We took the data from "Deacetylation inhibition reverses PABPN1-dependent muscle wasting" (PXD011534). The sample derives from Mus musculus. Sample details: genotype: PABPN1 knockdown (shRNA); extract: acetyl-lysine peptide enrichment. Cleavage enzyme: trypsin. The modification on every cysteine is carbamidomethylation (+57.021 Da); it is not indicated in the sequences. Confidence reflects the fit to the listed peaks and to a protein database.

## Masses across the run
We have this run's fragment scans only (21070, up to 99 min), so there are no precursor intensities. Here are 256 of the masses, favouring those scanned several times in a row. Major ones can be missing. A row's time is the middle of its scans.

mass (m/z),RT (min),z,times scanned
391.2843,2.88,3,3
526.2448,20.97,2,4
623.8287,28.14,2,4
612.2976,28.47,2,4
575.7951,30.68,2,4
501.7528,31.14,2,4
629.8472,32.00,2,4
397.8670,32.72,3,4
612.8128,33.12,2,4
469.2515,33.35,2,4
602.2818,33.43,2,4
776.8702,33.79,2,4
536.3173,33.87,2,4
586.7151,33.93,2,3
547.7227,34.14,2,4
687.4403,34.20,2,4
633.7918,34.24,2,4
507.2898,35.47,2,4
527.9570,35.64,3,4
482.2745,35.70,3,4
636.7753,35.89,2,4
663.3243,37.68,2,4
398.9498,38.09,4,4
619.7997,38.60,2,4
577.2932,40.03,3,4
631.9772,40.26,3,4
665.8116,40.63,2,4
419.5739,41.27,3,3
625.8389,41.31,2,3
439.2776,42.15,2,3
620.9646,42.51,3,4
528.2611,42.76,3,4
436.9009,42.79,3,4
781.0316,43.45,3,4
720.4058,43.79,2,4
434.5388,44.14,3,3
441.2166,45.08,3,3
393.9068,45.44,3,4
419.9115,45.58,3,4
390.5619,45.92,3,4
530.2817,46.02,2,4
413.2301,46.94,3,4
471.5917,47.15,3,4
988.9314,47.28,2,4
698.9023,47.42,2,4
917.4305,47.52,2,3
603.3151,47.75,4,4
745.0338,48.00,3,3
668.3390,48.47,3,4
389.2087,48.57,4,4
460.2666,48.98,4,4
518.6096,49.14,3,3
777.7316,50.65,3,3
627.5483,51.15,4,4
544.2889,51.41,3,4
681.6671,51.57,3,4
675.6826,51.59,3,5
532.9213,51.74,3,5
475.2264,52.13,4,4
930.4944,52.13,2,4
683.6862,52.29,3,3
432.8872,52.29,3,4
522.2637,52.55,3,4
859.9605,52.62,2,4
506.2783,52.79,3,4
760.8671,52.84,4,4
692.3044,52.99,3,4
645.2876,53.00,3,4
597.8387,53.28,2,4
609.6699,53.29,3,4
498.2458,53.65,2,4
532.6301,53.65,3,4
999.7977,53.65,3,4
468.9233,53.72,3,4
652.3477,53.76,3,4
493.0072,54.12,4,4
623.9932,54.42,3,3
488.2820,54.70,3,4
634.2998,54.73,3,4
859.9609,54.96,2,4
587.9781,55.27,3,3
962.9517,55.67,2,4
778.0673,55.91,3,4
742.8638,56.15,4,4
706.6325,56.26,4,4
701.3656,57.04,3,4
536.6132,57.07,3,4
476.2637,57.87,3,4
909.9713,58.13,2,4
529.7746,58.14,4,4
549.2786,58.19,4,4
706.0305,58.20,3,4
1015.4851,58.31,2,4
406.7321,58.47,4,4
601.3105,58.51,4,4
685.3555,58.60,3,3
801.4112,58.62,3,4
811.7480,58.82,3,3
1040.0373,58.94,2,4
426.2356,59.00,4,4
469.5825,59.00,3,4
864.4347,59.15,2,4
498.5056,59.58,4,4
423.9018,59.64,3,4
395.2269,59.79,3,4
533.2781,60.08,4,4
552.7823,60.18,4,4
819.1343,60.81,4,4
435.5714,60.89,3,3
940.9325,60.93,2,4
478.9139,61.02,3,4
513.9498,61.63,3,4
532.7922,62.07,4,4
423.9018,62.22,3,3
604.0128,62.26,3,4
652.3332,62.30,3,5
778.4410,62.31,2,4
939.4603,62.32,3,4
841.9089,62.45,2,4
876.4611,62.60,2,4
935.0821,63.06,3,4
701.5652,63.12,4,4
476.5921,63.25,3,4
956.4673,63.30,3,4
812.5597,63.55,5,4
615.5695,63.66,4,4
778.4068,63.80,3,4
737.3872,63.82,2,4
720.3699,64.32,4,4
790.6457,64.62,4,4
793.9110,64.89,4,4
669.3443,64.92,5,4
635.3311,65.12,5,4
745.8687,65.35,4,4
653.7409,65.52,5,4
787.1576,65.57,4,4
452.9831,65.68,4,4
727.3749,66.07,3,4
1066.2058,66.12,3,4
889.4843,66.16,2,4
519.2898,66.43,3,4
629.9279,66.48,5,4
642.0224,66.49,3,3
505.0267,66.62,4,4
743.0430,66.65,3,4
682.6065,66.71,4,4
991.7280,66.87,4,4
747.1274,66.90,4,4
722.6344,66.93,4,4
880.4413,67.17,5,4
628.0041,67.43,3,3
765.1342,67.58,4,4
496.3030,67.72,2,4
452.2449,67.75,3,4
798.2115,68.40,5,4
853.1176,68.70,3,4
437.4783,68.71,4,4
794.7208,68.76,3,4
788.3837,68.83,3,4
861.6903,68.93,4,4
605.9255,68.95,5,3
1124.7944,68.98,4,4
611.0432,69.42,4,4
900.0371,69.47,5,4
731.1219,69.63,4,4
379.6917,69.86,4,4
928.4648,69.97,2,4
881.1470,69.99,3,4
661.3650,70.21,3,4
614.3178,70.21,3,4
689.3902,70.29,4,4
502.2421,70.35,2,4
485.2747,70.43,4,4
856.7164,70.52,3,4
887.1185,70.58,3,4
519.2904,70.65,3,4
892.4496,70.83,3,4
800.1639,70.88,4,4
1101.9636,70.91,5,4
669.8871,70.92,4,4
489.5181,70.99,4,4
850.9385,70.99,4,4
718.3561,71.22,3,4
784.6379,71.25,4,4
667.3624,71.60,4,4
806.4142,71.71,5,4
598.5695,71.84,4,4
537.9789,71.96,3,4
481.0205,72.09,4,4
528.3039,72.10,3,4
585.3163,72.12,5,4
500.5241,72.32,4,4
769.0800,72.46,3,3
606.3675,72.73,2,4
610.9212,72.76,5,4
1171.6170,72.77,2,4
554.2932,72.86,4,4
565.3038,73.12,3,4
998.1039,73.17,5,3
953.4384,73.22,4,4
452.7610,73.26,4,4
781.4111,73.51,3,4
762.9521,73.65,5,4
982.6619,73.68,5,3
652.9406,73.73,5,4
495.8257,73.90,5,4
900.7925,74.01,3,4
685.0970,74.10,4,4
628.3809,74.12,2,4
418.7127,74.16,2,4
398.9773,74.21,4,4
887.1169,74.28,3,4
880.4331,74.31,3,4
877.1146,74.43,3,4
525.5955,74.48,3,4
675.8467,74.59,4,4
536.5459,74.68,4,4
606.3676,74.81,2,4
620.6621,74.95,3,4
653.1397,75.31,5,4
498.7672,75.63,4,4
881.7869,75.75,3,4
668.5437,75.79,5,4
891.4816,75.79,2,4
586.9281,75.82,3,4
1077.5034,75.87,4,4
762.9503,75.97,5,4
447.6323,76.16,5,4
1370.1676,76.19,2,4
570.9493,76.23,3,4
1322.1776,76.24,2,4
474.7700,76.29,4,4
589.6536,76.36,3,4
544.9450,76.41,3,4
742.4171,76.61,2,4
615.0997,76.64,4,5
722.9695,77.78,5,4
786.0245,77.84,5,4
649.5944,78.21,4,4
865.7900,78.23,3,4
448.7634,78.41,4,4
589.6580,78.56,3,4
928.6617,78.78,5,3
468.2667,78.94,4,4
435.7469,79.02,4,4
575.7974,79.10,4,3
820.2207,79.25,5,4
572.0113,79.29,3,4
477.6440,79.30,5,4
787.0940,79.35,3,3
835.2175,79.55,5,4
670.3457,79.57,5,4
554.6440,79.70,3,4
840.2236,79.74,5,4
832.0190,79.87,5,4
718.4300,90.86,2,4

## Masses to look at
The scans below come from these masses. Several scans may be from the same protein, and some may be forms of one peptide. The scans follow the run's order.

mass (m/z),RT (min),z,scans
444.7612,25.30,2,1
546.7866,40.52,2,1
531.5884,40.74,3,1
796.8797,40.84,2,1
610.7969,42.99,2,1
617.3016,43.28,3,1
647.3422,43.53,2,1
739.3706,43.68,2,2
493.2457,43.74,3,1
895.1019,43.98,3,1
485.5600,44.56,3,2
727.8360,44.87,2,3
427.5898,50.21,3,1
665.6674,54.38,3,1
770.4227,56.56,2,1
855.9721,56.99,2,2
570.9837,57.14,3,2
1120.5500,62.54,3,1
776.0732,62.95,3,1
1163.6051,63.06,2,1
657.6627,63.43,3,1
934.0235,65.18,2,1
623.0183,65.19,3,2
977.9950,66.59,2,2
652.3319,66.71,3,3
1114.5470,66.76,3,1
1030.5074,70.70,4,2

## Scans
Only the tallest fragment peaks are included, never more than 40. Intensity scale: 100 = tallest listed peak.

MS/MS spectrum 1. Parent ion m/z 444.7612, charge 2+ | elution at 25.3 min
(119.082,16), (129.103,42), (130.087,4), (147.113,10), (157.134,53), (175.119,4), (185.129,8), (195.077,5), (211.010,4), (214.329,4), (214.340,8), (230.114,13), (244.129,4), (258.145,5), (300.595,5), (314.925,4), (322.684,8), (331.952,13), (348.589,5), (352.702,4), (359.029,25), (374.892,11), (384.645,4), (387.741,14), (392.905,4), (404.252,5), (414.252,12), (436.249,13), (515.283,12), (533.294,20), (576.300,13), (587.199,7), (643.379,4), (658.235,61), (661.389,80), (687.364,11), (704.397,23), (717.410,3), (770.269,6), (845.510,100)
Ions assigned: 147.113: y1 +K, 404.252: y3 +KE, 533.294: y4 +E, 661.389: y5 +K, 387.741: y6 2+ +L, 129.103: y1-H2O, 130.087: y1-NH3, 258.145: y2-H2O, 515.283: y4-H2O, 643.379: y5-H2O, 322.684: y5-NH3 2+
Candidate sequences:
* (ac)-ALKEKEK with an M+1 precursor - 50%
* ALK(ac)EKEK with an M+1 precursor - 30%
Protein: Cytochrome c oxidase subunit 4 isoform 1, mitochondrial (Cox4i1, P19783) (or a close relative), if the peptide is right

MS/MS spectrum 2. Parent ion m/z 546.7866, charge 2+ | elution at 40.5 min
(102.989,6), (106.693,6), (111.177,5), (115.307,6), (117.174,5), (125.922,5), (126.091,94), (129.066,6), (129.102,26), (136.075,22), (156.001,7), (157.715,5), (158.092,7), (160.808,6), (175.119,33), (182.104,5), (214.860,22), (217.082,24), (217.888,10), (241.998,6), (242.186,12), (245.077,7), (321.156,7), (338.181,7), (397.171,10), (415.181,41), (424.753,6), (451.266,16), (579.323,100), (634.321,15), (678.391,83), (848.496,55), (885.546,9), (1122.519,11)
Ions assigned: 175.119: y1 +R, 338.181: y2 +Y, 451.266: y3 +L, 579.323: y4 +Q, 678.391: y5 +V, 848.496: y6 +K(ac), 424.753: y6 2+, 245.077: b2 +DE, 415.181: b3 +K(ac), 158.092: y1-NH3, 321.156: y2-NH3, 397.171: b3-H2O, 217.082: a2, 126.091: imm K(ac)-NH3, 136.075: imm Y
Candidate sequences:
* DEK(ac)VQLYR - 99%
Protein: Cytochrome c oxidase subunit 4 isoform 1, mitochondrial (Cox4i1, P19783)

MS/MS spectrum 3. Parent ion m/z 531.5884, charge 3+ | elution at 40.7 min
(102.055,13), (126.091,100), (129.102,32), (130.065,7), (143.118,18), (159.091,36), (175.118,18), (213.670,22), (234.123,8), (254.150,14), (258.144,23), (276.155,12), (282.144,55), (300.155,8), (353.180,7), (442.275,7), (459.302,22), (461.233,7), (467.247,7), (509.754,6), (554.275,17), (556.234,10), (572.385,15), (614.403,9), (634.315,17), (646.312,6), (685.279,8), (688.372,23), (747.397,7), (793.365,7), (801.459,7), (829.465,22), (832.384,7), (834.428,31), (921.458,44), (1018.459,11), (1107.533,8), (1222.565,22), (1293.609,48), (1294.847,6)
Ions assigned: 276.155: y2 +EK, 634.315: y5 +SRD, 747.397: y6 +L, 834.428: y7 +S, 921.458: y8 +S, 461.233: y8 2+, 1107.533: y9 +W, 554.275: y9 2+, 1222.565: y10 +D, 1293.609: y11 +A, 300.155: b2 +EK(ac), 129.102: y1-H2O, 258.144: y2-H2O, 282.144: b2-H2O, 353.180: b3-H2O, 102.055: a1, 126.091: imm K(ac)-NH3, 143.118: imm K(ac), 159.091: imm W
Candidate sequences:
* EK(ac)ADWSSLSRDEK - 99%
Protein: Cytochrome c oxidase subunit 4 isoform 1, mitochondrial (Cox4i1, P19783)

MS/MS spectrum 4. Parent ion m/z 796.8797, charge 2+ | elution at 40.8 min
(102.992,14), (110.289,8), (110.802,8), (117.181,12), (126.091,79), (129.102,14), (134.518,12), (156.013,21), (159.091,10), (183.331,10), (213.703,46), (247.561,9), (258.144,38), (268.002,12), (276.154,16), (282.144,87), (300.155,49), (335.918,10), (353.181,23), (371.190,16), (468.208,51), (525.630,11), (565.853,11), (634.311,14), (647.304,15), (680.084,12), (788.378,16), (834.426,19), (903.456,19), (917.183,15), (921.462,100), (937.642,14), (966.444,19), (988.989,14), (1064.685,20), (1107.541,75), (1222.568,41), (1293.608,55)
The same neutral mass as scan 3, in a different charge state and at about the same time. Recurring here: that scan's b2, y2, y5, y7, y8, y9, y10 and y11.
Ions assigned: 276.154: y2 +EK, 634.311: y5 +SRD, 834.426: y7 +SL, 921.462: y8 +S, 1107.541: y9 +W, 1222.568: y10 +D, 1293.608: y11 +A, 647.304: y11 2+, 300.155: b2 +EK(ac), 371.190: b3 +A, 129.102: y1-H2O, 258.144: y2-H2O, 903.456: y8-H2O, 282.144: b2-H2O, 353.181: b3-H2O, 468.208: b4-H2O, 126.091: imm K(ac)-NH3, 159.091: imm W
Candidate sequences:
* EK(ac)ADWSSLSRDEK - 95%
Protein: Cytochrome c oxidase subunit 4 isoform 1, mitochondrial (Cox4i1, P19783)

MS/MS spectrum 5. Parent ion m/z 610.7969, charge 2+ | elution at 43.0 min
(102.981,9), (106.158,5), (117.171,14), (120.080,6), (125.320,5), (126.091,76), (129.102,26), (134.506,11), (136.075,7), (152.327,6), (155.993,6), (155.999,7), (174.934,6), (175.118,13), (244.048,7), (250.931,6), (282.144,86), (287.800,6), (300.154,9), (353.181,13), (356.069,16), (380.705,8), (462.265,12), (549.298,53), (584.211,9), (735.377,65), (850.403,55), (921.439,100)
Against scan 3, the neutral mass is about 372.16 Da lighter. Recurring here: that scan's b2. Shifted by that mass: that scan's y7 to 462.265 (y4 here), y8 to 549.298 (y5 here), y9 to 735.377 (y6 here), y10 to 850.403 (y7 here), y11 to 921.439 (y8 here).
Ions assigned: 175.118: y1 +R, 462.265: y4 +SLS, 549.298: y5 +S, 735.377: y6 +W, 850.403: y7 +D, 921.439: y8 +A, 300.154: b2 +EK(ac), 282.144: b2-H2O, 353.181: b3-H2O, 126.091: imm K(ac)-NH3
Candidate sequences:
* EK(ac)ADWSSLSR - 98%
Protein: Cytochrome c oxidase subunit 4 isoform 1, mitochondrial (Cox4i1, P19783)

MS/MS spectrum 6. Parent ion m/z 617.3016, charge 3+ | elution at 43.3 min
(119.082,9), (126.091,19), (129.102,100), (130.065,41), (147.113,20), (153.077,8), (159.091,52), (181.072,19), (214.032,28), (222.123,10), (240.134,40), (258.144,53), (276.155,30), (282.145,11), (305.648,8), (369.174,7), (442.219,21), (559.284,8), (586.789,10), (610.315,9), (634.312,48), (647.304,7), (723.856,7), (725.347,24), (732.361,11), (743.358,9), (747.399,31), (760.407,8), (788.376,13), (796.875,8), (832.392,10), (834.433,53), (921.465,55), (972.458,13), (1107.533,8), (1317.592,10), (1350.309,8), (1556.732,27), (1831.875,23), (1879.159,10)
Relative to scan 4, this peptide measures about 257.14 Da heavier. The peaks in common include that scan's y2, y5, y7, y8, y9 and y11 2+.
Ions assigned: 147.113: y1 +K, 276.155: y2 +E, 634.312: y5 +SRD, 747.399: y6 +L, 834.433: y7 +S, 921.465: y8 +S, 1107.533: y9 +W, 647.304: y11 2+ +AD, 732.361: y12 2+ +K(ac), 796.875: y13 2+ +E, 258.144: b2 +EK, 743.358: b6, 129.102: y1-H2O, 723.856: y12-NH3 2+, 788.376: y13-NH3 2+, 240.134: b2-H2O, 369.174: b3-H2O, 610.315: b5-H2O, 725.347: b6-H2O, 1556.732: b13-H2O, 126.091: imm K(ac)-NH3, 159.091: imm W
Candidate sequences:
* EKEK(ac)ADWSSLSRDEK - 99%
Protein: Cytochrome c oxidase subunit 4 isoform 1, mitochondrial (Cox4i1, P19783)

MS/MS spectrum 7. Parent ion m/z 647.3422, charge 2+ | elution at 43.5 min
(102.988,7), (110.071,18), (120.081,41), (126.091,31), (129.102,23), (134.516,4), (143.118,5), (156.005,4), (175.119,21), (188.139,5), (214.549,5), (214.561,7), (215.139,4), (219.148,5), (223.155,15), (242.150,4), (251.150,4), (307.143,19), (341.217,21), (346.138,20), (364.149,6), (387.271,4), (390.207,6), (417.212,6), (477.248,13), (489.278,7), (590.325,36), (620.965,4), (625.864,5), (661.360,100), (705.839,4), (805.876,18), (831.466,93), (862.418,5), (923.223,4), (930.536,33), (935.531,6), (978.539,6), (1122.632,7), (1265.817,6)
Ions assigned: 175.119: y1 +R, 390.207: y3 +QS, 489.278: y4 +V, 590.325: y5 +T, 661.360: y6 +A, 831.466: y7 +K(ac), 930.536: y8 +V, 364.149: b3 +ESF, 346.138: b3-H2O, 242.150: int. K(ac)A, 341.217: int. VK(ac)A, 120.081: imm F, 126.091: imm K(ac)-NH3, 143.118: imm K(ac)
Candidate sequences:
* ESFVK(ac)ATVQSR - 99%
Protein: Myosin-1 (Myh1, Q5SX40)

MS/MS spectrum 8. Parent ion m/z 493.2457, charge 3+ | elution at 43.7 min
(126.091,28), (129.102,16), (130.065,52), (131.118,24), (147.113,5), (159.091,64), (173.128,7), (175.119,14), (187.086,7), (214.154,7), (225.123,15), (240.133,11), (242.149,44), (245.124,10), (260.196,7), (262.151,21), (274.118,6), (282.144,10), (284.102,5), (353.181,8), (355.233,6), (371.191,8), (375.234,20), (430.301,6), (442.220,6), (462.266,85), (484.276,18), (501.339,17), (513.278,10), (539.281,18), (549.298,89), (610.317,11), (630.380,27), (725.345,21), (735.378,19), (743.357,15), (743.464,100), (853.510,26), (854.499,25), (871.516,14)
Against scan 5, this peptide measures about 257.14 Da heavier. Shared peaks include scan 5's y1, y4, y5 and y6.
Ions assigned: 175.119: y1 +R, 262.151: y2 +S, 375.234: y3 +L, 462.266: y4 +S, 549.298: y5 +S, 735.378: y6 +W, 743.357: b6, 245.124: y2-NH3, 240.133: b2-H2O, 539.281: b4-H2O, 610.317: b5-H2O, 725.345: b6-H2O, 214.154: int. K(ac)A-CO, 242.149: int. K(ac)A, 274.118: int. WS, 353.181: int. EK(ac)A-H2O, 371.191: int. EK(ac)A, 126.091: imm K(ac)-NH3, 159.091: imm W
Candidate sequences:
* EKEK(ac)ADWSSLSR - 65%
* EK(ac)EKADWSSLSR - 30%
Protein: Cytochrome c oxidase subunit 4 isoform 1, mitochondrial (Cox4i1, P19783)

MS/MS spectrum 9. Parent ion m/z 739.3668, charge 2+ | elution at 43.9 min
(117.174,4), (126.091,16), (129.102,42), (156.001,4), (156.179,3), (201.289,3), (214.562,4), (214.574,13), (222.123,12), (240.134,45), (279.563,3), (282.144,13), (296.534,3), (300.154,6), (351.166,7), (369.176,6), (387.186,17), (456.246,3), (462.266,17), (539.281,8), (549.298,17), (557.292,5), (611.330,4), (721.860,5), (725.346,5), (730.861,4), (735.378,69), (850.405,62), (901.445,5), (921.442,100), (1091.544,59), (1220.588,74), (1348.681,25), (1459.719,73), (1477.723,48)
Against scan 5, this peptide measures about 257.14 Da heavier. The peaks in common include scan 5's y4, y5, y6, y7 and y8. Shifted by that mass: scan 5's b2 to 557.292 (b4 here).
Ions assigned: 462.266: y4, 549.298: y5 +S, 735.378: y6 +W, 850.405: y7 +D, 921.442: y8 +A, 1091.544: y9 +K(ac), 1220.588: y10 +E, 1348.681: y11 +K, 387.186: b3 +EKE, 557.292: b4 +K(ac), 240.134: b2-H2O, 369.176: b3-H2O, 539.281: b4-H2O, 725.346: b6-H2O, 1477.723: prec, 282.144: int. EK(ac)-H2O, 300.154: int. EK(ac), 126.091: imm K(ac)-NH3
Candidate sequences:
* EKEK(ac)ADWSSLSR - 99%
Protein: Cytochrome c oxidase subunit 4 isoform 1, mitochondrial (Cox4i1, P19783)

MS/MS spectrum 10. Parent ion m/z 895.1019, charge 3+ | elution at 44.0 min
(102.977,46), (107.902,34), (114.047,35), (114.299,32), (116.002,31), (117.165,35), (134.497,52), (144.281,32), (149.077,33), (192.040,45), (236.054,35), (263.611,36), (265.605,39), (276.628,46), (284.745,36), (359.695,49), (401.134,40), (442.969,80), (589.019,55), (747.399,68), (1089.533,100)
Ions assigned: 747.399: y6, 1089.533: b11
Candidate sequences:
* TEGGTTVTVKDDQVYPMNPPKYDK - 60%
Protein: Myosin-1 (Myh1, Q5SX40), if the peptide is right

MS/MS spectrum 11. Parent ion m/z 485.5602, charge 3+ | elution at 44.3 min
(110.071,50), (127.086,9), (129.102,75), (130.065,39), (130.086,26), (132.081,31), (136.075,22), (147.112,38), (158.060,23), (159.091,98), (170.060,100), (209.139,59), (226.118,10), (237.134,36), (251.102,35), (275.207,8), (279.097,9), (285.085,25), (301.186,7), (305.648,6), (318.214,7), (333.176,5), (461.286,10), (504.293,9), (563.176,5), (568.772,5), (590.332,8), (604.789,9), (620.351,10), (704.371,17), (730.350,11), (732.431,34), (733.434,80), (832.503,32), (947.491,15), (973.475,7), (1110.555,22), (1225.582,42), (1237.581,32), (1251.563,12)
Ions assigned: 147.112: y1 +K, 275.207: y2 +K, 461.286: y3 +W, 590.332: y4 +E, 704.371: y5 +N, 129.102: y1-H2O, 130.086: y1-NH3, 136.075: imm Y, 159.091: imm W
Candidate sequences:
* WDYDK(ac)NEWKK with an M+1 precursor - 95%
Protein: Cytochrome c oxidase subunit 4 isoform 1, mitochondrial (Cox4i1, P19783)

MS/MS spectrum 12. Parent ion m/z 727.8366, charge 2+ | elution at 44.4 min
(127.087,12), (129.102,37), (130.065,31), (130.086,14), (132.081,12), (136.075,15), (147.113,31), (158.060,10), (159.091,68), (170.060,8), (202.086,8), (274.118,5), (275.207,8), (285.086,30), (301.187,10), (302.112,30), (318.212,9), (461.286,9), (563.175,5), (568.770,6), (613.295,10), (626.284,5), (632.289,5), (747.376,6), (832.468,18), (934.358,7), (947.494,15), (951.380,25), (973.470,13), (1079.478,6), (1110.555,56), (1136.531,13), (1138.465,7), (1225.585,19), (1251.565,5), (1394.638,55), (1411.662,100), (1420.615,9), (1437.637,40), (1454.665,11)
Ions assigned: none made
Candidate sequences: no reliable match

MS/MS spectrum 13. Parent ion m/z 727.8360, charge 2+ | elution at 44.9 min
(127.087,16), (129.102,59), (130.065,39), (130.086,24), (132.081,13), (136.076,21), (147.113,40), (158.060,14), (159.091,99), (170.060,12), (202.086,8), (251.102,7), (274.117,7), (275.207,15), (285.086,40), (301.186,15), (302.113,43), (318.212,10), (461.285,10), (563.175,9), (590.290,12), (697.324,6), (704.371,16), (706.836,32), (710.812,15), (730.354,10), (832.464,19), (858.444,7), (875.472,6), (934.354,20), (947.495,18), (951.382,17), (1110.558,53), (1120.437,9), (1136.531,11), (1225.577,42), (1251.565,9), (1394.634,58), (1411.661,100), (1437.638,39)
Ions assigned: none made
Candidate sequences: unassigned

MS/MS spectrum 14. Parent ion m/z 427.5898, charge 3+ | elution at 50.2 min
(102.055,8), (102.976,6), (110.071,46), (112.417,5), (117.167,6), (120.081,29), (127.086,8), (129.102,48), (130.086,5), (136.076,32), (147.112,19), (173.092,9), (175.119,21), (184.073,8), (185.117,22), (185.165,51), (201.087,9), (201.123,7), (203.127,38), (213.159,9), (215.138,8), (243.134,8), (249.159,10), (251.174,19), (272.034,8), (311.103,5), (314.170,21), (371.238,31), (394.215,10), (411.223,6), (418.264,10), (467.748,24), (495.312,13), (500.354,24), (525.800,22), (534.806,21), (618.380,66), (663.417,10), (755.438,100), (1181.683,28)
Ions assigned: 147.112: y1 +K, 418.264: y3 +K(ac)T, 618.380: y5 +SI, 755.438: y6 +H, 534.806: y9 2+ +EAL, 1181.683: y10 +L, 213.159: b2 +VL, 129.102: y1-H2O, 130.086: y1-NH3, 201.123: y3-NH3 2+, 525.800: y9-H2O 2+, 185.165: a2, 173.092: int. EA-CO, 201.087: int. EA, 215.138: int. LE-CO, 243.134: int. LE, 314.170: int. LEA, 102.055: imm E, 110.071: imm H
Candidate sequences:
* VLEALHSIK(ac)TK - 99%
Protein: Carbonic anhydrase 2 (Ca2, P00920)

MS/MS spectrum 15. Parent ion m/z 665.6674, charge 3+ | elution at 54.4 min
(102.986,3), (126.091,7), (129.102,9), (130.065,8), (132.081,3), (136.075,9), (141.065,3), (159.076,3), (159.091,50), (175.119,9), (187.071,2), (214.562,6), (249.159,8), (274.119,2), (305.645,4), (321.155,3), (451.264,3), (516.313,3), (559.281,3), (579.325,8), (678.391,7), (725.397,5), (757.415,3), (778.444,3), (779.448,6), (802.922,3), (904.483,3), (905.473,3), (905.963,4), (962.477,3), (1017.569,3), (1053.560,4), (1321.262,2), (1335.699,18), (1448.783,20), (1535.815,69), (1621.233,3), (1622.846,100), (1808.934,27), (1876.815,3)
Relative to scan 2, this peptide measures about 902.42 Da heavier. The peaks in common include scan 2's y1, y3, y4 and y5.
Ions assigned: 175.119: y1 +R, 451.264: y3 +LY, 579.325: y4 +Q, 678.391: y5 +V, 1335.699: y10, 1448.783: y11 +L, 1535.815: y12 +S, 1622.846: y13 +S, 1808.934: y14 +W, 962.477: y15 2+ +D, 187.071: b2 +AD, 321.155: y2-NH3, 802.922: y13-H2O 2+, 159.076: a2, 274.119: int. WS, 126.091: imm K(ac)-NH3, 136.075: imm Y, 159.091: imm W
Candidate sequences:
* ADWSSLSRDEK(ac)VQLYR - 99%
Protein: Cytochrome c oxidase subunit 4 isoform 1, mitochondrial (Cox4i1, P19783)

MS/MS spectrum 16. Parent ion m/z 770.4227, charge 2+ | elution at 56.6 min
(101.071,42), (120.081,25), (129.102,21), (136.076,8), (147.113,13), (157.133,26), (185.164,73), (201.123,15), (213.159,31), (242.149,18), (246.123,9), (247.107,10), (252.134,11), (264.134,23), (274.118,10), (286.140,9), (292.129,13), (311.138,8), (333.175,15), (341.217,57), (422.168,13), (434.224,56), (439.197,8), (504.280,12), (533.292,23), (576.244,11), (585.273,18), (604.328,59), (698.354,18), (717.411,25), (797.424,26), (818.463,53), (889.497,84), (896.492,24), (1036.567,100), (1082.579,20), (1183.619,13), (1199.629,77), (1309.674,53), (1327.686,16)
Ions assigned: 147.113: y1 +K, 333.175: y3 +GE, 434.224: y4 +T, 533.292: y5 +V, 604.328: y6 +A, 717.411: y7 +I, 818.463: y8 +T, 889.497: y9 +A, 1036.567: y10 +F, 1199.629: y11 +Y, 1327.686: y12 +Q, 213.159: b2 +VI, 341.217: b3 +Q, 504.280: b4 +Y, 129.102: y1-H2O, 1309.674: y12-H2O, 185.164: a2, 201.123: int. VT, 242.149: int. IQ, 264.134: int. QY-CO, 292.129: int. QY, 311.138: int. YF, 439.197: int. QYF, 101.071: imm Q, 120.081: imm F, 136.076: imm Y
Candidate sequences:
* VIQYFATIAVTGEK - 99%
Protein: Myosin-1 (Myh1, Q5SX40)
Another precursor seems to contribute: DLGATWVVLGHSER, 2+, precursor 770.40. Ions: 286.140: b3, 585.273: y5, 698.354: y6, 797.424: y7, 896.492: y8, 1082.579: y9, 1183.619: y10

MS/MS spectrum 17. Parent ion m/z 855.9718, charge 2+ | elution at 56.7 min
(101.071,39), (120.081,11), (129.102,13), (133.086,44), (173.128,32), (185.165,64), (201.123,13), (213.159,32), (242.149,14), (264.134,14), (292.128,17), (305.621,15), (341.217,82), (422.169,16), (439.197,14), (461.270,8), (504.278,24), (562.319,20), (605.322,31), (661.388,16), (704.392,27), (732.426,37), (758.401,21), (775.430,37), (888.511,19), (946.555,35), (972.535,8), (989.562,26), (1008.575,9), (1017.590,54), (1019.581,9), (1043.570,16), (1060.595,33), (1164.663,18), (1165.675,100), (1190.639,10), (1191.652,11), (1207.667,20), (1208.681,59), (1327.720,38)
Ions assigned: 605.322: y5, 704.392: y6 +V, 775.430: y7 +A, 888.511: y8 +I, 989.562: y9 +T, 1060.595: y10 +A, 213.159: b2 +VI, 341.217: b3 +Q, 504.278: b4 +Y, 1207.667: b11, 129.102: y1-H2O, 758.401: y7-NH3, 972.535: y9-NH3, 1043.570: y10-NH3, 1190.639: b11-NH3, 185.165: a2, 173.128: int. VT-CO, 201.123: int. VT, 242.149: int. IQ, 264.134: int. QY-CO, 292.128: int. QY, 439.197: int. QYF, 101.071: imm Q, 120.081: imm F, 1191.652: b11-NH3 iso1
Candidate sequences:
* VIQYFATIAVTGEK(carb)K - 45%
Protein: Myosin-1 (Myh1, Q5SX40), if the peptide is right

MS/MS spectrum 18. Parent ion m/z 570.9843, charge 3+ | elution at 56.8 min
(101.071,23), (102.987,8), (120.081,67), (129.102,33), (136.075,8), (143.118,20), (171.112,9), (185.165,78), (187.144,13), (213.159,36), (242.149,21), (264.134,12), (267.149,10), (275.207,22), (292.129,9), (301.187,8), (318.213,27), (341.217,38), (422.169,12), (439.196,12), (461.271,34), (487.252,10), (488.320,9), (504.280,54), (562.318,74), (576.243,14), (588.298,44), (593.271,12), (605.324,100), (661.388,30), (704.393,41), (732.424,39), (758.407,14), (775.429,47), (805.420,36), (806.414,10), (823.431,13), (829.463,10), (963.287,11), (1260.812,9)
Compared with scan 16, the neutral mass is about 171.10 Da heavier. The peaks in common include that scan's b2, b3 and b4. Shifted by that mass: that scan's y1 to 318.213 (y2 here), y4 to 605.324 (y5 here), y5 to 704.393 (y6 here), y6 to 775.429 (y7 here).
Ions assigned: 318.213: y2 +K(carb)K, 605.324: y5 +TGE, 704.393: y6 +V, 775.429: y7 +A, 213.159: b2 +VI, 341.217: b3 +Q, 504.280: b4 +Y, 823.431: b7 +FAT, 129.102: y1-H2O, 301.187: y2-NH3, 588.298: y5-NH3, 758.407: y7-NH3, 487.252: b4-NH3, 805.420: b7-H2O, 806.414: b7-NH3, 185.165: a2, 143.118: int. AV-CO, 171.112: int. AV, 242.149: int. IQ, 264.134: int. QY-CO, 292.129: int. QY, 439.196: int. QYF, 101.071: imm Q, 120.081: imm F, 136.075: imm Y
Candidate sequences:
* VIQYFATIAVTGEK(carb)K - 85%
Protein: Myosin-1 (Myh1, Q5SX40)

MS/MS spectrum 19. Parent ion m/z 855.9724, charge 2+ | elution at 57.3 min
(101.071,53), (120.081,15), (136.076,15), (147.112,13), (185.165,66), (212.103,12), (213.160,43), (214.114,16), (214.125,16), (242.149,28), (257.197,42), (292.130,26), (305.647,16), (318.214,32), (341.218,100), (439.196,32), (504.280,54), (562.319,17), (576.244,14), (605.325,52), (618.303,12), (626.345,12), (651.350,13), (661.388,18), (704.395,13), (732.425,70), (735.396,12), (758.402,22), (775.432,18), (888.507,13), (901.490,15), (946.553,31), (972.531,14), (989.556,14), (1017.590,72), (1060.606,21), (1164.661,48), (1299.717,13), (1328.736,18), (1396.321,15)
The same neutral mass as scan 18, at another charge and at about the same time. The peaks in common include scan 18's b2, b3, b4, y2, y5, y6 and y7.
Ions assigned: 147.112: y1 +K, 318.214: y2 +K(carb), 605.325: y5 +TGE, 704.395: y6 +V, 775.432: y7 +A, 888.507: y8 +I, 989.556: y9 +T, 1060.606: y10 +A, 213.160: b2 +VI, 341.218: b3 +Q, 504.280: b4 +Y, 651.350: b5 +F, 758.402: y7-NH3, 972.531: y9-NH3, 185.165: a2, 242.149: int. IQ, 292.130: int. QY, 439.196: int. QYF, 101.071: imm Q, 120.081: imm F, 136.076: imm Y
Candidate sequences:
* VIQYFATIAVTGEK(carb)K - 85%
Protein: Myosin-1 (Myh1, Q5SX40)

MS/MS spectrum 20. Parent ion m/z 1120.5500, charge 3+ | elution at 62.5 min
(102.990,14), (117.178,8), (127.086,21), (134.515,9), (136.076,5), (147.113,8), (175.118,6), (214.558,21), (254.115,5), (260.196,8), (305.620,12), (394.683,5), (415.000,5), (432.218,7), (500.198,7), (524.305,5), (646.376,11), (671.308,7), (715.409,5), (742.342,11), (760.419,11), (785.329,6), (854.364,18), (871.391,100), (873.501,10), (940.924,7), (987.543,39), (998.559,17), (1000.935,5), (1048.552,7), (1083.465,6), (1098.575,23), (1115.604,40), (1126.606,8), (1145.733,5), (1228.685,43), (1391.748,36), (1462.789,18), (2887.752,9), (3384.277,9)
Ions assigned: 147.113: y1 +K, 260.196: y2 +L, 646.376: y6, 760.419: y7 +N, 873.501: y8 +L, 987.543: y9 +N, 1115.604: y10 +Q, 1228.685: y11 +L, 1391.748: y12 +Y, 1462.789: y13 +A, 671.308: b5, 742.342: b6 +A, 871.391: b7 +E, 1083.465: b9 +PD, 1098.575: y10-NH3, 854.364: b7-NH3, 500.198: int. PDGTE, 136.076: imm Y
Candidate sequences:
* QREEQAEPDGTEVADK(ac)AAYLQNLNSADLLK with an M+1 precursor - 90%
Protein: Myosin-1 (Myh1, Q5SX40)

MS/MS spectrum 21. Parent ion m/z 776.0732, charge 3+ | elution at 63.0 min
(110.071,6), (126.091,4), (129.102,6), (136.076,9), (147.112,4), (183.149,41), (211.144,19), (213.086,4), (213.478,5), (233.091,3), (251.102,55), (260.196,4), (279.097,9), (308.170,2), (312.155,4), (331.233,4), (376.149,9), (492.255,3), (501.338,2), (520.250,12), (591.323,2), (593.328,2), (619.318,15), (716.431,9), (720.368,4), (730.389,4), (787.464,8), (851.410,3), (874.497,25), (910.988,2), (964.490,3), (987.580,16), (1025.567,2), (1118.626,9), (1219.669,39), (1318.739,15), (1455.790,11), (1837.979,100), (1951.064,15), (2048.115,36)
Ions assigned: 147.112: y1 +K, 260.196: y2 +L, 331.233: y3 +A, 501.338: y4 +K(ac), 716.431: y6 +SQ, 787.464: y7 +A, 874.497: y8 +S, 987.580: y9 +L, 1118.626: y10 +M, 1219.669: y11 +T, 1318.739: y12 +V, 1455.790: y13 +H, 1837.979: y17, 1951.064: y18 +L, 2048.115: y19 +P, 279.097: b2 +DY, 376.149: b3 +P, 129.102: y1-H2O, 910.988: y17-NH3 2+, 251.102: a2, 183.149: int. PL-CO, 211.144: int. PL, 213.086: int. PD, 308.170: int. VAH, 312.155: int. PDV, 520.250: int. PDVAH, 593.328: int. PLPDVA, 619.318: int. PDVAHV, 110.071: imm H, 126.091: imm K(ac)-NH3, 136.076: imm Y
Candidate sequences:
* DYPLPDVAHVTMLSASQK(ac)ALK - 99%
Protein: Cytochrome c oxidase subunit 4 isoform 1, mitochondrial (Cox4i1, P19783)

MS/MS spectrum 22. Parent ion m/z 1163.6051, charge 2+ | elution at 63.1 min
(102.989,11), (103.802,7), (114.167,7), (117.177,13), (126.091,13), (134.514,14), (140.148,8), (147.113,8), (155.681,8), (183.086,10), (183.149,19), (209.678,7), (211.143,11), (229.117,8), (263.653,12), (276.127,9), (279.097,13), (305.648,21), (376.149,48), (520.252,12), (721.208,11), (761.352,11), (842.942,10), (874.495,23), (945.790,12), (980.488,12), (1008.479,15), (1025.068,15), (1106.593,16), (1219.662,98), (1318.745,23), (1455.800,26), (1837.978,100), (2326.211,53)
Same neutral mass as scan 21, in a different charge state and at about the same time. Recurring here: scan 21's b2, b3, y1, y8, y11, y12, y13 and y17.
Ions assigned: 147.113: y1 +K, 874.495: y8, 1219.662: y11 +TML, 1318.745: y12 +V, 1455.800: y13 +H, 1837.978: y17, 279.097: b2 +DY, 376.149: b3 +P, 1008.479: b9, 980.488: a9, 2326.211: prec, 183.149: int. PL-CO, 211.143: int. PL, 520.252: int. PDVAH, 126.091: imm K(ac)-NH3
Candidate sequences:
* DYPLPDVAHVTMLSASQK(ac)ALK - 85%
Protein: Cytochrome c oxidase subunit 4 isoform 1, mitochondrial (Cox4i1, P19783)

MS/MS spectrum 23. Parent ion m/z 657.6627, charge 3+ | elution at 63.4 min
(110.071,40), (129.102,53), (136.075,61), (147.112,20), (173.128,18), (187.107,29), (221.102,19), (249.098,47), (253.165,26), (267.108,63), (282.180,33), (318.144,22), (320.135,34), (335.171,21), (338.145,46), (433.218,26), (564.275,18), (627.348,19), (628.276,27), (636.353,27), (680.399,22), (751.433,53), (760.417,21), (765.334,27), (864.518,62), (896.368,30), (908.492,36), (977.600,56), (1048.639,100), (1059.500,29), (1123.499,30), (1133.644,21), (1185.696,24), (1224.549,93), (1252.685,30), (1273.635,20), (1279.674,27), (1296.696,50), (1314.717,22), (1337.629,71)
Ions assigned: 147.112: y1 +K, 628.276: y5, 765.334: y6 +H, 896.368: y7 +M, 1123.499: y10 +GAV, 1224.549: y11 +T, 1337.629: y12 +L, 187.107: b2 +VS, 129.102: y1-H2O, 564.275: y5-CH4SO, 1059.500: y10-CH4SO, 1273.635: y12-CH4SO, 282.180: b3-H2O, 110.071: imm H, 136.075: imm Y
Candidate sequences:
* VSIYK(ac)LTGAVMHYGNM(ox)K with an M+1 precursor - 99%
Protein: Myosin-1 (Myh1, Q5SX40) (or a close relative)

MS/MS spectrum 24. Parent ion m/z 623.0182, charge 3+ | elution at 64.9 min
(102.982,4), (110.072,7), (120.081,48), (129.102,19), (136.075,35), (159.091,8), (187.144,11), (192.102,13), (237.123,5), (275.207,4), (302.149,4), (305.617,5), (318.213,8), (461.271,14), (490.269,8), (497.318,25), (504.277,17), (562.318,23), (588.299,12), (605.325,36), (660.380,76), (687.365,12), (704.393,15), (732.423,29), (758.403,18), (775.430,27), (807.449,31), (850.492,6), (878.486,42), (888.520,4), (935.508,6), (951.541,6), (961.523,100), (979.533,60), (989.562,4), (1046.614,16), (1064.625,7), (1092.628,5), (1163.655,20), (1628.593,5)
Relative to scan 18, the neutral mass is about 156.10 Da heavier. Shared peaks include scan 18's y2, y5, y6 and y7. Moved by the same mass: scan 18's b3 to 497.318 (b4 here), b4 to 660.380 (b5 here), b7 to 979.533 (b8 here).
Ions assigned: 318.213: y2 +K(carb)K, 504.277: y4 +GE, 605.325: y5 +T, 704.393: y6 +V, 775.430: y7 +A, 888.520: y8 +I, 989.562: y9 +T, 497.318: b4, 660.380: b5 +Y, 807.449: b6 +F, 878.486: b7 +A, 979.533: b8 +T, 490.269: b8 2+, 1092.628: b9 +I, 1163.655: b10 +A, 129.102: y1-H2O, 588.299: y5-NH3, 687.365: y6-NH3, 758.403: y7-NH3, 120.081: b2-NH3 2+, 961.523: b8-H2O, 850.492: a7, 951.541: a8, 1064.625: a9, 136.075: imm Y
Candidate sequences:
* RVIQYFATIAVTGEK(carb)K - 90%
Protein: Myosin-1 (Myh1, Q5SX40)

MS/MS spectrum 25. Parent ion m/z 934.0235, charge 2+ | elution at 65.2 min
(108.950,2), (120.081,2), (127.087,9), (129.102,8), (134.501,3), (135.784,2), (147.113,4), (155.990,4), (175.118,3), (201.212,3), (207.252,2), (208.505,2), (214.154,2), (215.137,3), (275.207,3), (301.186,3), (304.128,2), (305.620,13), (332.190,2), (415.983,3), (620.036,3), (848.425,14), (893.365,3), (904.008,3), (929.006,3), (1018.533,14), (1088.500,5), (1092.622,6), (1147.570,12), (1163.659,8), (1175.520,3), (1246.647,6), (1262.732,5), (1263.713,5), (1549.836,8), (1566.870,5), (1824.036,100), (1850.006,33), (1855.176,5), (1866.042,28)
Ions assigned: 147.113: y1 +K, 1092.622: b9, 1163.659: b10 +A, 1262.732: b11 +V, 1549.836: b14 +TGE, 129.102: y1-H2O, 1866.042: prec, 120.081: imm F
Candidate sequences:
* RVIQYFATIAVTGEK(ac)K with an M+1 precursor - 65%
* RVIQYFATIAVTGEKK(ac) with an M+1 precursor - 15%
Protein: Myosin-1 (Myh1, Q5SX40), if the peptide is right

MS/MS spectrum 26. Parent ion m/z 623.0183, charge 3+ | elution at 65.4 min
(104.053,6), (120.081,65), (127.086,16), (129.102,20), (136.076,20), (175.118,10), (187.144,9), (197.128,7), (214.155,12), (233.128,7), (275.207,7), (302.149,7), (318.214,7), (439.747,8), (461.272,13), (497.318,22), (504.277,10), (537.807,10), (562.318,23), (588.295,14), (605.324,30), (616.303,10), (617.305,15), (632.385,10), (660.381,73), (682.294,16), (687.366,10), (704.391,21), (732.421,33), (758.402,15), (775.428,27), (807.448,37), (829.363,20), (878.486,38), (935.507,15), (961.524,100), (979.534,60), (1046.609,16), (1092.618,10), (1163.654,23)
Same precursor as scan 24 and at about the same time. Shared peaks include that scan's b8, b9, b10, y2, y4, y5, y6 and y7.
Ions assigned: 318.214: y2 +K(carb)K, 504.277: y4 +GE, 605.324: y5 +T, 704.391: y6 +V, 775.428: y7 +A, 497.318: b4, 660.381: b5 +Y, 807.448: b6 +F, 878.486: b7 +A, 439.747: b7 2+, 979.534: b8 +T, 1092.618: b9 +I, 1163.654: b10 +A, 129.102: y1-H2O, 588.295: y5-NH3, 687.366: y6-NH3, 758.402: y7-NH3, 120.081: b2-NH3 2+, 961.524: b8-H2O, 537.807: b9-H2O 2+, 632.385: a5, 136.076: imm Y
Candidate sequences:
* RVIQYFATIAVTGEK(carb)K - 90%
Protein: Myosin-1 (Myh1, Q5SX40)

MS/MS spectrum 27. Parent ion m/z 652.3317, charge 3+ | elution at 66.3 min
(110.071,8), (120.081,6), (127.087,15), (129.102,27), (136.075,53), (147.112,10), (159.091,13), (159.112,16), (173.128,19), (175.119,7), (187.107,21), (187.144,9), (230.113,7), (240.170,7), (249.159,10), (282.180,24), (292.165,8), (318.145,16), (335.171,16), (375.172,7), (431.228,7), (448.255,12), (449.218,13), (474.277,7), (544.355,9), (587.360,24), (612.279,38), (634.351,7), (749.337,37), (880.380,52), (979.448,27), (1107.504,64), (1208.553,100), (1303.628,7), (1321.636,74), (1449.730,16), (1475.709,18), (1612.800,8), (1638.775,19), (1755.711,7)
Ions assigned: 147.112: y1 +K, 449.218: y4 +GNM, 612.279: y5 +Y, 749.337: y6 +H, 375.172: y6 2+, 880.380: y7 +M, 979.448: y8 +V, 1107.504: y10 +GA, 1208.553: y11 +T, 1321.636: y12 +L, 187.107: b2 +VS, 129.102: y1-H2O, 1303.628: y12-H2O, 282.180: b3-H2O, 159.112: a2, 230.113: int. TGA, 110.071: imm H, 136.075: imm Y
Candidate sequences:
* VSIYK(ac)LTGAVMHYGNMK with an M+1 precursor - 99%
Protein: Myosin-1 (Myh1, Q5SX40) (or a close relative)

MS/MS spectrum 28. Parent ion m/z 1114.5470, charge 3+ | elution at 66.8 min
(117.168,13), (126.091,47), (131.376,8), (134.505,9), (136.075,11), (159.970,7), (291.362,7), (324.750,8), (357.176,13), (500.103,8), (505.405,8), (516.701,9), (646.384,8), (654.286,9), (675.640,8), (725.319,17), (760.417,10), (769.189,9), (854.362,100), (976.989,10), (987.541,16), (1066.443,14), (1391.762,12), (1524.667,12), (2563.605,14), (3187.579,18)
Ions assigned: 646.384: y6, 760.417: y7 +N, 987.541: y9 +NL, 1391.762: y12 +YLQ, 654.286: b5, 725.319: b6 +A, 854.362: b7 +E, 1066.443: b9 +PD, 357.176: int. ADK(ac), 126.091: imm K(ac)-NH3, 136.075: imm Y
Candidate sequences:
* (pyro)-QREEQAEPDGTEVADK(ac)AAYLQNLNSADLLK - 90%
Protein: Myosin-1 (Myh1, Q5SX40)

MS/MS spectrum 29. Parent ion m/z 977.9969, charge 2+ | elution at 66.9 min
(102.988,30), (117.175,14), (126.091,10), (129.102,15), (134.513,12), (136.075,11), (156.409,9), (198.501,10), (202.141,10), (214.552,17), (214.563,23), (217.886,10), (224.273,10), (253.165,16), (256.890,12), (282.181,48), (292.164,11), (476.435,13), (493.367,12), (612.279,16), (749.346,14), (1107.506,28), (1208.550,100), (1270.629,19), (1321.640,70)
Ions assigned: 612.279: y5, 749.346: y6 +H, 1107.506: y10, 1208.550: y11 +T, 1321.640: y12 +L, 129.102: y1-H2O, 282.181: b3-H2O, 126.091: imm K(ac)-NH3, 136.075: imm Y
Candidate sequences:
* VSIYK(ac)LTGAVMHYGNMK with an M+1 precursor - 90%
Protein: Myosin-1 (Myh1, Q5SX40) (or a close relative)

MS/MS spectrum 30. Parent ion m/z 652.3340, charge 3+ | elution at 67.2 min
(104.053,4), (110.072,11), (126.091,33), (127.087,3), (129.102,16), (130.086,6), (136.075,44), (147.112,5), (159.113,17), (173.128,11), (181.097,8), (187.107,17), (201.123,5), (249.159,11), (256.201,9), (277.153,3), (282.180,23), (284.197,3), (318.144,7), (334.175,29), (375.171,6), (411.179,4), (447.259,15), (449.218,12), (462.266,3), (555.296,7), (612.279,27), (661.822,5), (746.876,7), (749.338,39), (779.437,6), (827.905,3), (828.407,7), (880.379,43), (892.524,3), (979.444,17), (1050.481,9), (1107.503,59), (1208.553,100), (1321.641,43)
Ions assigned: 147.112: y1 +K, 449.218: y4 +GNM, 612.279: y5 +Y, 749.338: y6 +H, 375.171: y6 2+, 880.379: y7 +M, 979.444: y8 +V, 1050.481: y9 +A, 1107.503: y10 +G, 1208.553: y11 +T, 1321.641: y12 +L, 827.905: y14 2+ +YK(ac), 187.107: b2 +VS, 129.102: y1-H2O, 130.086: y1-NH3, 282.180: b3-H2O, 159.113: a2, 173.128: int. SI-CO, 201.123: int. SI, 249.159: int. IY-CO, 256.201: int. K(ac)L-CO, 277.153: int. IY, 284.197: int. K(ac)L, 334.175: int. YK(ac), 447.259: int. IYK(ac), 104.053: imm M, 110.072: imm H, 126.091: imm K(ac)-NH3, 136.075: imm Y, 828.407: y14 2+ iso1
Candidate sequences:
* VSIYK(ac)LTGAVMHYGNMK with an M+1 precursor - 99%
Protein: Myosin-1 (Myh1, Q5SX40) (or a close relative)

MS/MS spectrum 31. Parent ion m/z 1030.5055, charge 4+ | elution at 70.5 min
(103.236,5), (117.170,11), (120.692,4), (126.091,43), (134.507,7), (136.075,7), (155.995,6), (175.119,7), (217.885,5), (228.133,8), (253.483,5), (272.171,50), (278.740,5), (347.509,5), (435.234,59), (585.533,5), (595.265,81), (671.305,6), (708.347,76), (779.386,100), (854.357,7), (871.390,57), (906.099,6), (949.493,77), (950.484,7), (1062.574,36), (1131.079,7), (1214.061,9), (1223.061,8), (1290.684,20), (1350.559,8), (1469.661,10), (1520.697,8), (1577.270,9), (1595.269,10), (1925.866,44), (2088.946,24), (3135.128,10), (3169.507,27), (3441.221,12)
Ions assigned: 175.119: y1 +R, 272.171: y2 +P, 435.234: y3 +Y, 595.265: y4 +C, 708.347: y5 +L, 779.386: y6 +A, 949.493: y7 +K(ac), 1062.574: y8 +L, 1290.684: y10 +DL, 671.305: b5, 871.390: b7 +AE, 1469.661: b13, 1925.866: b18, 2088.946: b19 +Y, 950.484: y16-H2O 2+, 854.357: b7-NH3, 1214.061: b22-NH3 2+, 1520.697: b28-NH3 2+, 228.133: int. NL, 126.091: imm K(ac)-NH3, 136.075: imm Y
Candidate sequences:
* QREEQAEPDGTEVADKAAYLQNLNSADLLK(ac)ALCYPR - 90%
Protein: Myosin-1 (Myh1, Q5SX40)

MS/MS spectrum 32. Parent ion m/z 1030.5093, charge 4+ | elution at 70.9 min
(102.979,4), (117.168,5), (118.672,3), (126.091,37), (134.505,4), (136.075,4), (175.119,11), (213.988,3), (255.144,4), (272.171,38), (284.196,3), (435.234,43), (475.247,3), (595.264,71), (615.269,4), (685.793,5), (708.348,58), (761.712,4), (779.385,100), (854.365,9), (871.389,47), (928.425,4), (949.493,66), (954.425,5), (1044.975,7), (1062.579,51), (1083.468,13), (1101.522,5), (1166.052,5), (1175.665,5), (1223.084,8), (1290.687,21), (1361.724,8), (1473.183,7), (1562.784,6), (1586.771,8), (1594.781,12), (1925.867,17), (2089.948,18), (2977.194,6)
The same precursor as scan 31 and at about the same time. The peaks in common include that scan's y2, y3, y4, y5, y6, y7, y8 and y10.
Ions assigned: 175.119: y1 +R, 272.171: y2 +P, 435.234: y3 +Y, 595.264: y4 +C, 708.348: y5 +L, 779.385: y6 +A, 949.493: y7 +K(ac), 475.247: y7 2+, 1062.579: y8 +L, 1175.665: y9 +L, 1290.687: y10 +D, 1361.724: y11 +A, 1562.784: y13 +NS, 871.389: b7, 1083.468: b9 +PD, 685.793: b12 2+ +GTE, 1925.867: b18, 1044.975: b19 2+ +Y, 1101.522: b20 2+ +L, 255.144: y2-NH3, 854.365: b7-NH3, 284.196: int. LK(ac), 126.091: imm K(ac)-NH3, 136.075: imm Y
Candidate sequences:
* QREEQAEPDGTEVADKAAYLQNLNSADLLK(ac)ALCYPR - 99%
Protein: Myosin-1 (Myh1, Q5SX40)

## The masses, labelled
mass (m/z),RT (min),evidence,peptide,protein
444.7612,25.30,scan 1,(ac)-ALKEKEK with an M+1 precursor (only a guess),"Cox4i1 (or a close relative), if the peptide is right"
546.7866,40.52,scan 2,DEK(ac)VQLYR,Cox4i1
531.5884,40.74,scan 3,EK(ac)ADWSSLSRDEK,Cox4i1
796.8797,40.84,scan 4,EK(ac)ADWSSLSRDEK,Cox4i1
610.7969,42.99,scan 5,EK(ac)ADWSSLSR,Cox4i1
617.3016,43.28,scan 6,EKEK(ac)ADWSSLSRDEK,Cox4i1
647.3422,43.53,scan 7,ESFVK(ac)ATVQSR,Myh1
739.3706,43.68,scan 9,EKEK(ac)ADWSSLSR,Cox4i1
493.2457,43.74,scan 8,EKEK(ac)ADWSSLSR (site uncertain),Cox4i1
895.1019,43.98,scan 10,TEGGTTVTVKDDQVYPMNPPKYDK (uncertain),"Myh1, if the peptide is right"
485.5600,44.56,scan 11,WDYDK(ac)NEWKK with an M+1 precursor,Cox4i1
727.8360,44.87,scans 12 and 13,no label,-
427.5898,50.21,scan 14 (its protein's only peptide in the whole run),VLEALHSIK(ac)TK,Ca2 (rests on one peptide)
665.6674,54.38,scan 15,ADWSSLSRDEK(ac)VQLYR,Cox4i1
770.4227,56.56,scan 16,VIQYFATIAVTGEK,Myh1
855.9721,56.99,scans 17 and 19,VIQYFATIAVTGEK(carb)K,Myh1
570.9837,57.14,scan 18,VIQYFATIAVTGEK(carb)K,Myh1
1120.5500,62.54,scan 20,QREEQAEPDGTEVADK(ac)AAYLQNLNSADLLK with an M+1 precursor,Myh1
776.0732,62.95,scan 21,DYPLPDVAHVTMLSASQK(ac)ALK,Cox4i1
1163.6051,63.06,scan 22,DYPLPDVAHVTMLSASQK(ac)ALK,Cox4i1
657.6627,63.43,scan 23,VSIYK(ac)LTGAVMHYGNM(ox)K with an M+1 precursor,Myh1 (or a close relative)
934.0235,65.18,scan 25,RVIQYFATIAVTGEK(ac)K with an M+1 precursor (uncertain),"Myh1, if the peptide is right"
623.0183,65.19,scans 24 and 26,RVIQYFATIAVTGEK(carb)K,Myh1
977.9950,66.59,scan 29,VSIYK(ac)LTGAVMHYGNMK with an M+1 precursor,Myh1 (or a close relative)
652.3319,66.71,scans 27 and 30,VSIYK(ac)LTGAVMHYGNMK with an M+1 precursor,Myh1 (or a close relative)
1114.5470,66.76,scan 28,(pyro)-QREEQAEPDGTEVADK(ac)AAYLQNLNSADLLK,Myh1
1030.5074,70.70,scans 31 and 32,QREEQAEPDGTEVADKAAYLQNLNSADLLK(ac)ALCYPR,Myh1

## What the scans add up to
- Scans 2, 3, 4, 5, 6, 8, 9, 11, 15, 21 and 22: 8 peptides of Cytochrome c oxidase subunit 4 isoform 1, mitochondrial (Cox4i1, P19783). These scans cover residues 43-83 and 160-169 of its 169 residues. Scan 1 may belong here too.
- Scans 7, 16, 18, 19, 20, 23, 24, 26, 27, 28, 29, 30, 31 and 32: 7 peptides of Myosin-1 (Myh1, Q5SX40). These scans cover residues 45-55, 191-206, 350-366 and 371-406 of its 1942 residues. 1 of the peptides could also come from a close relative. Scans 10, 17 and 25 may belong here too.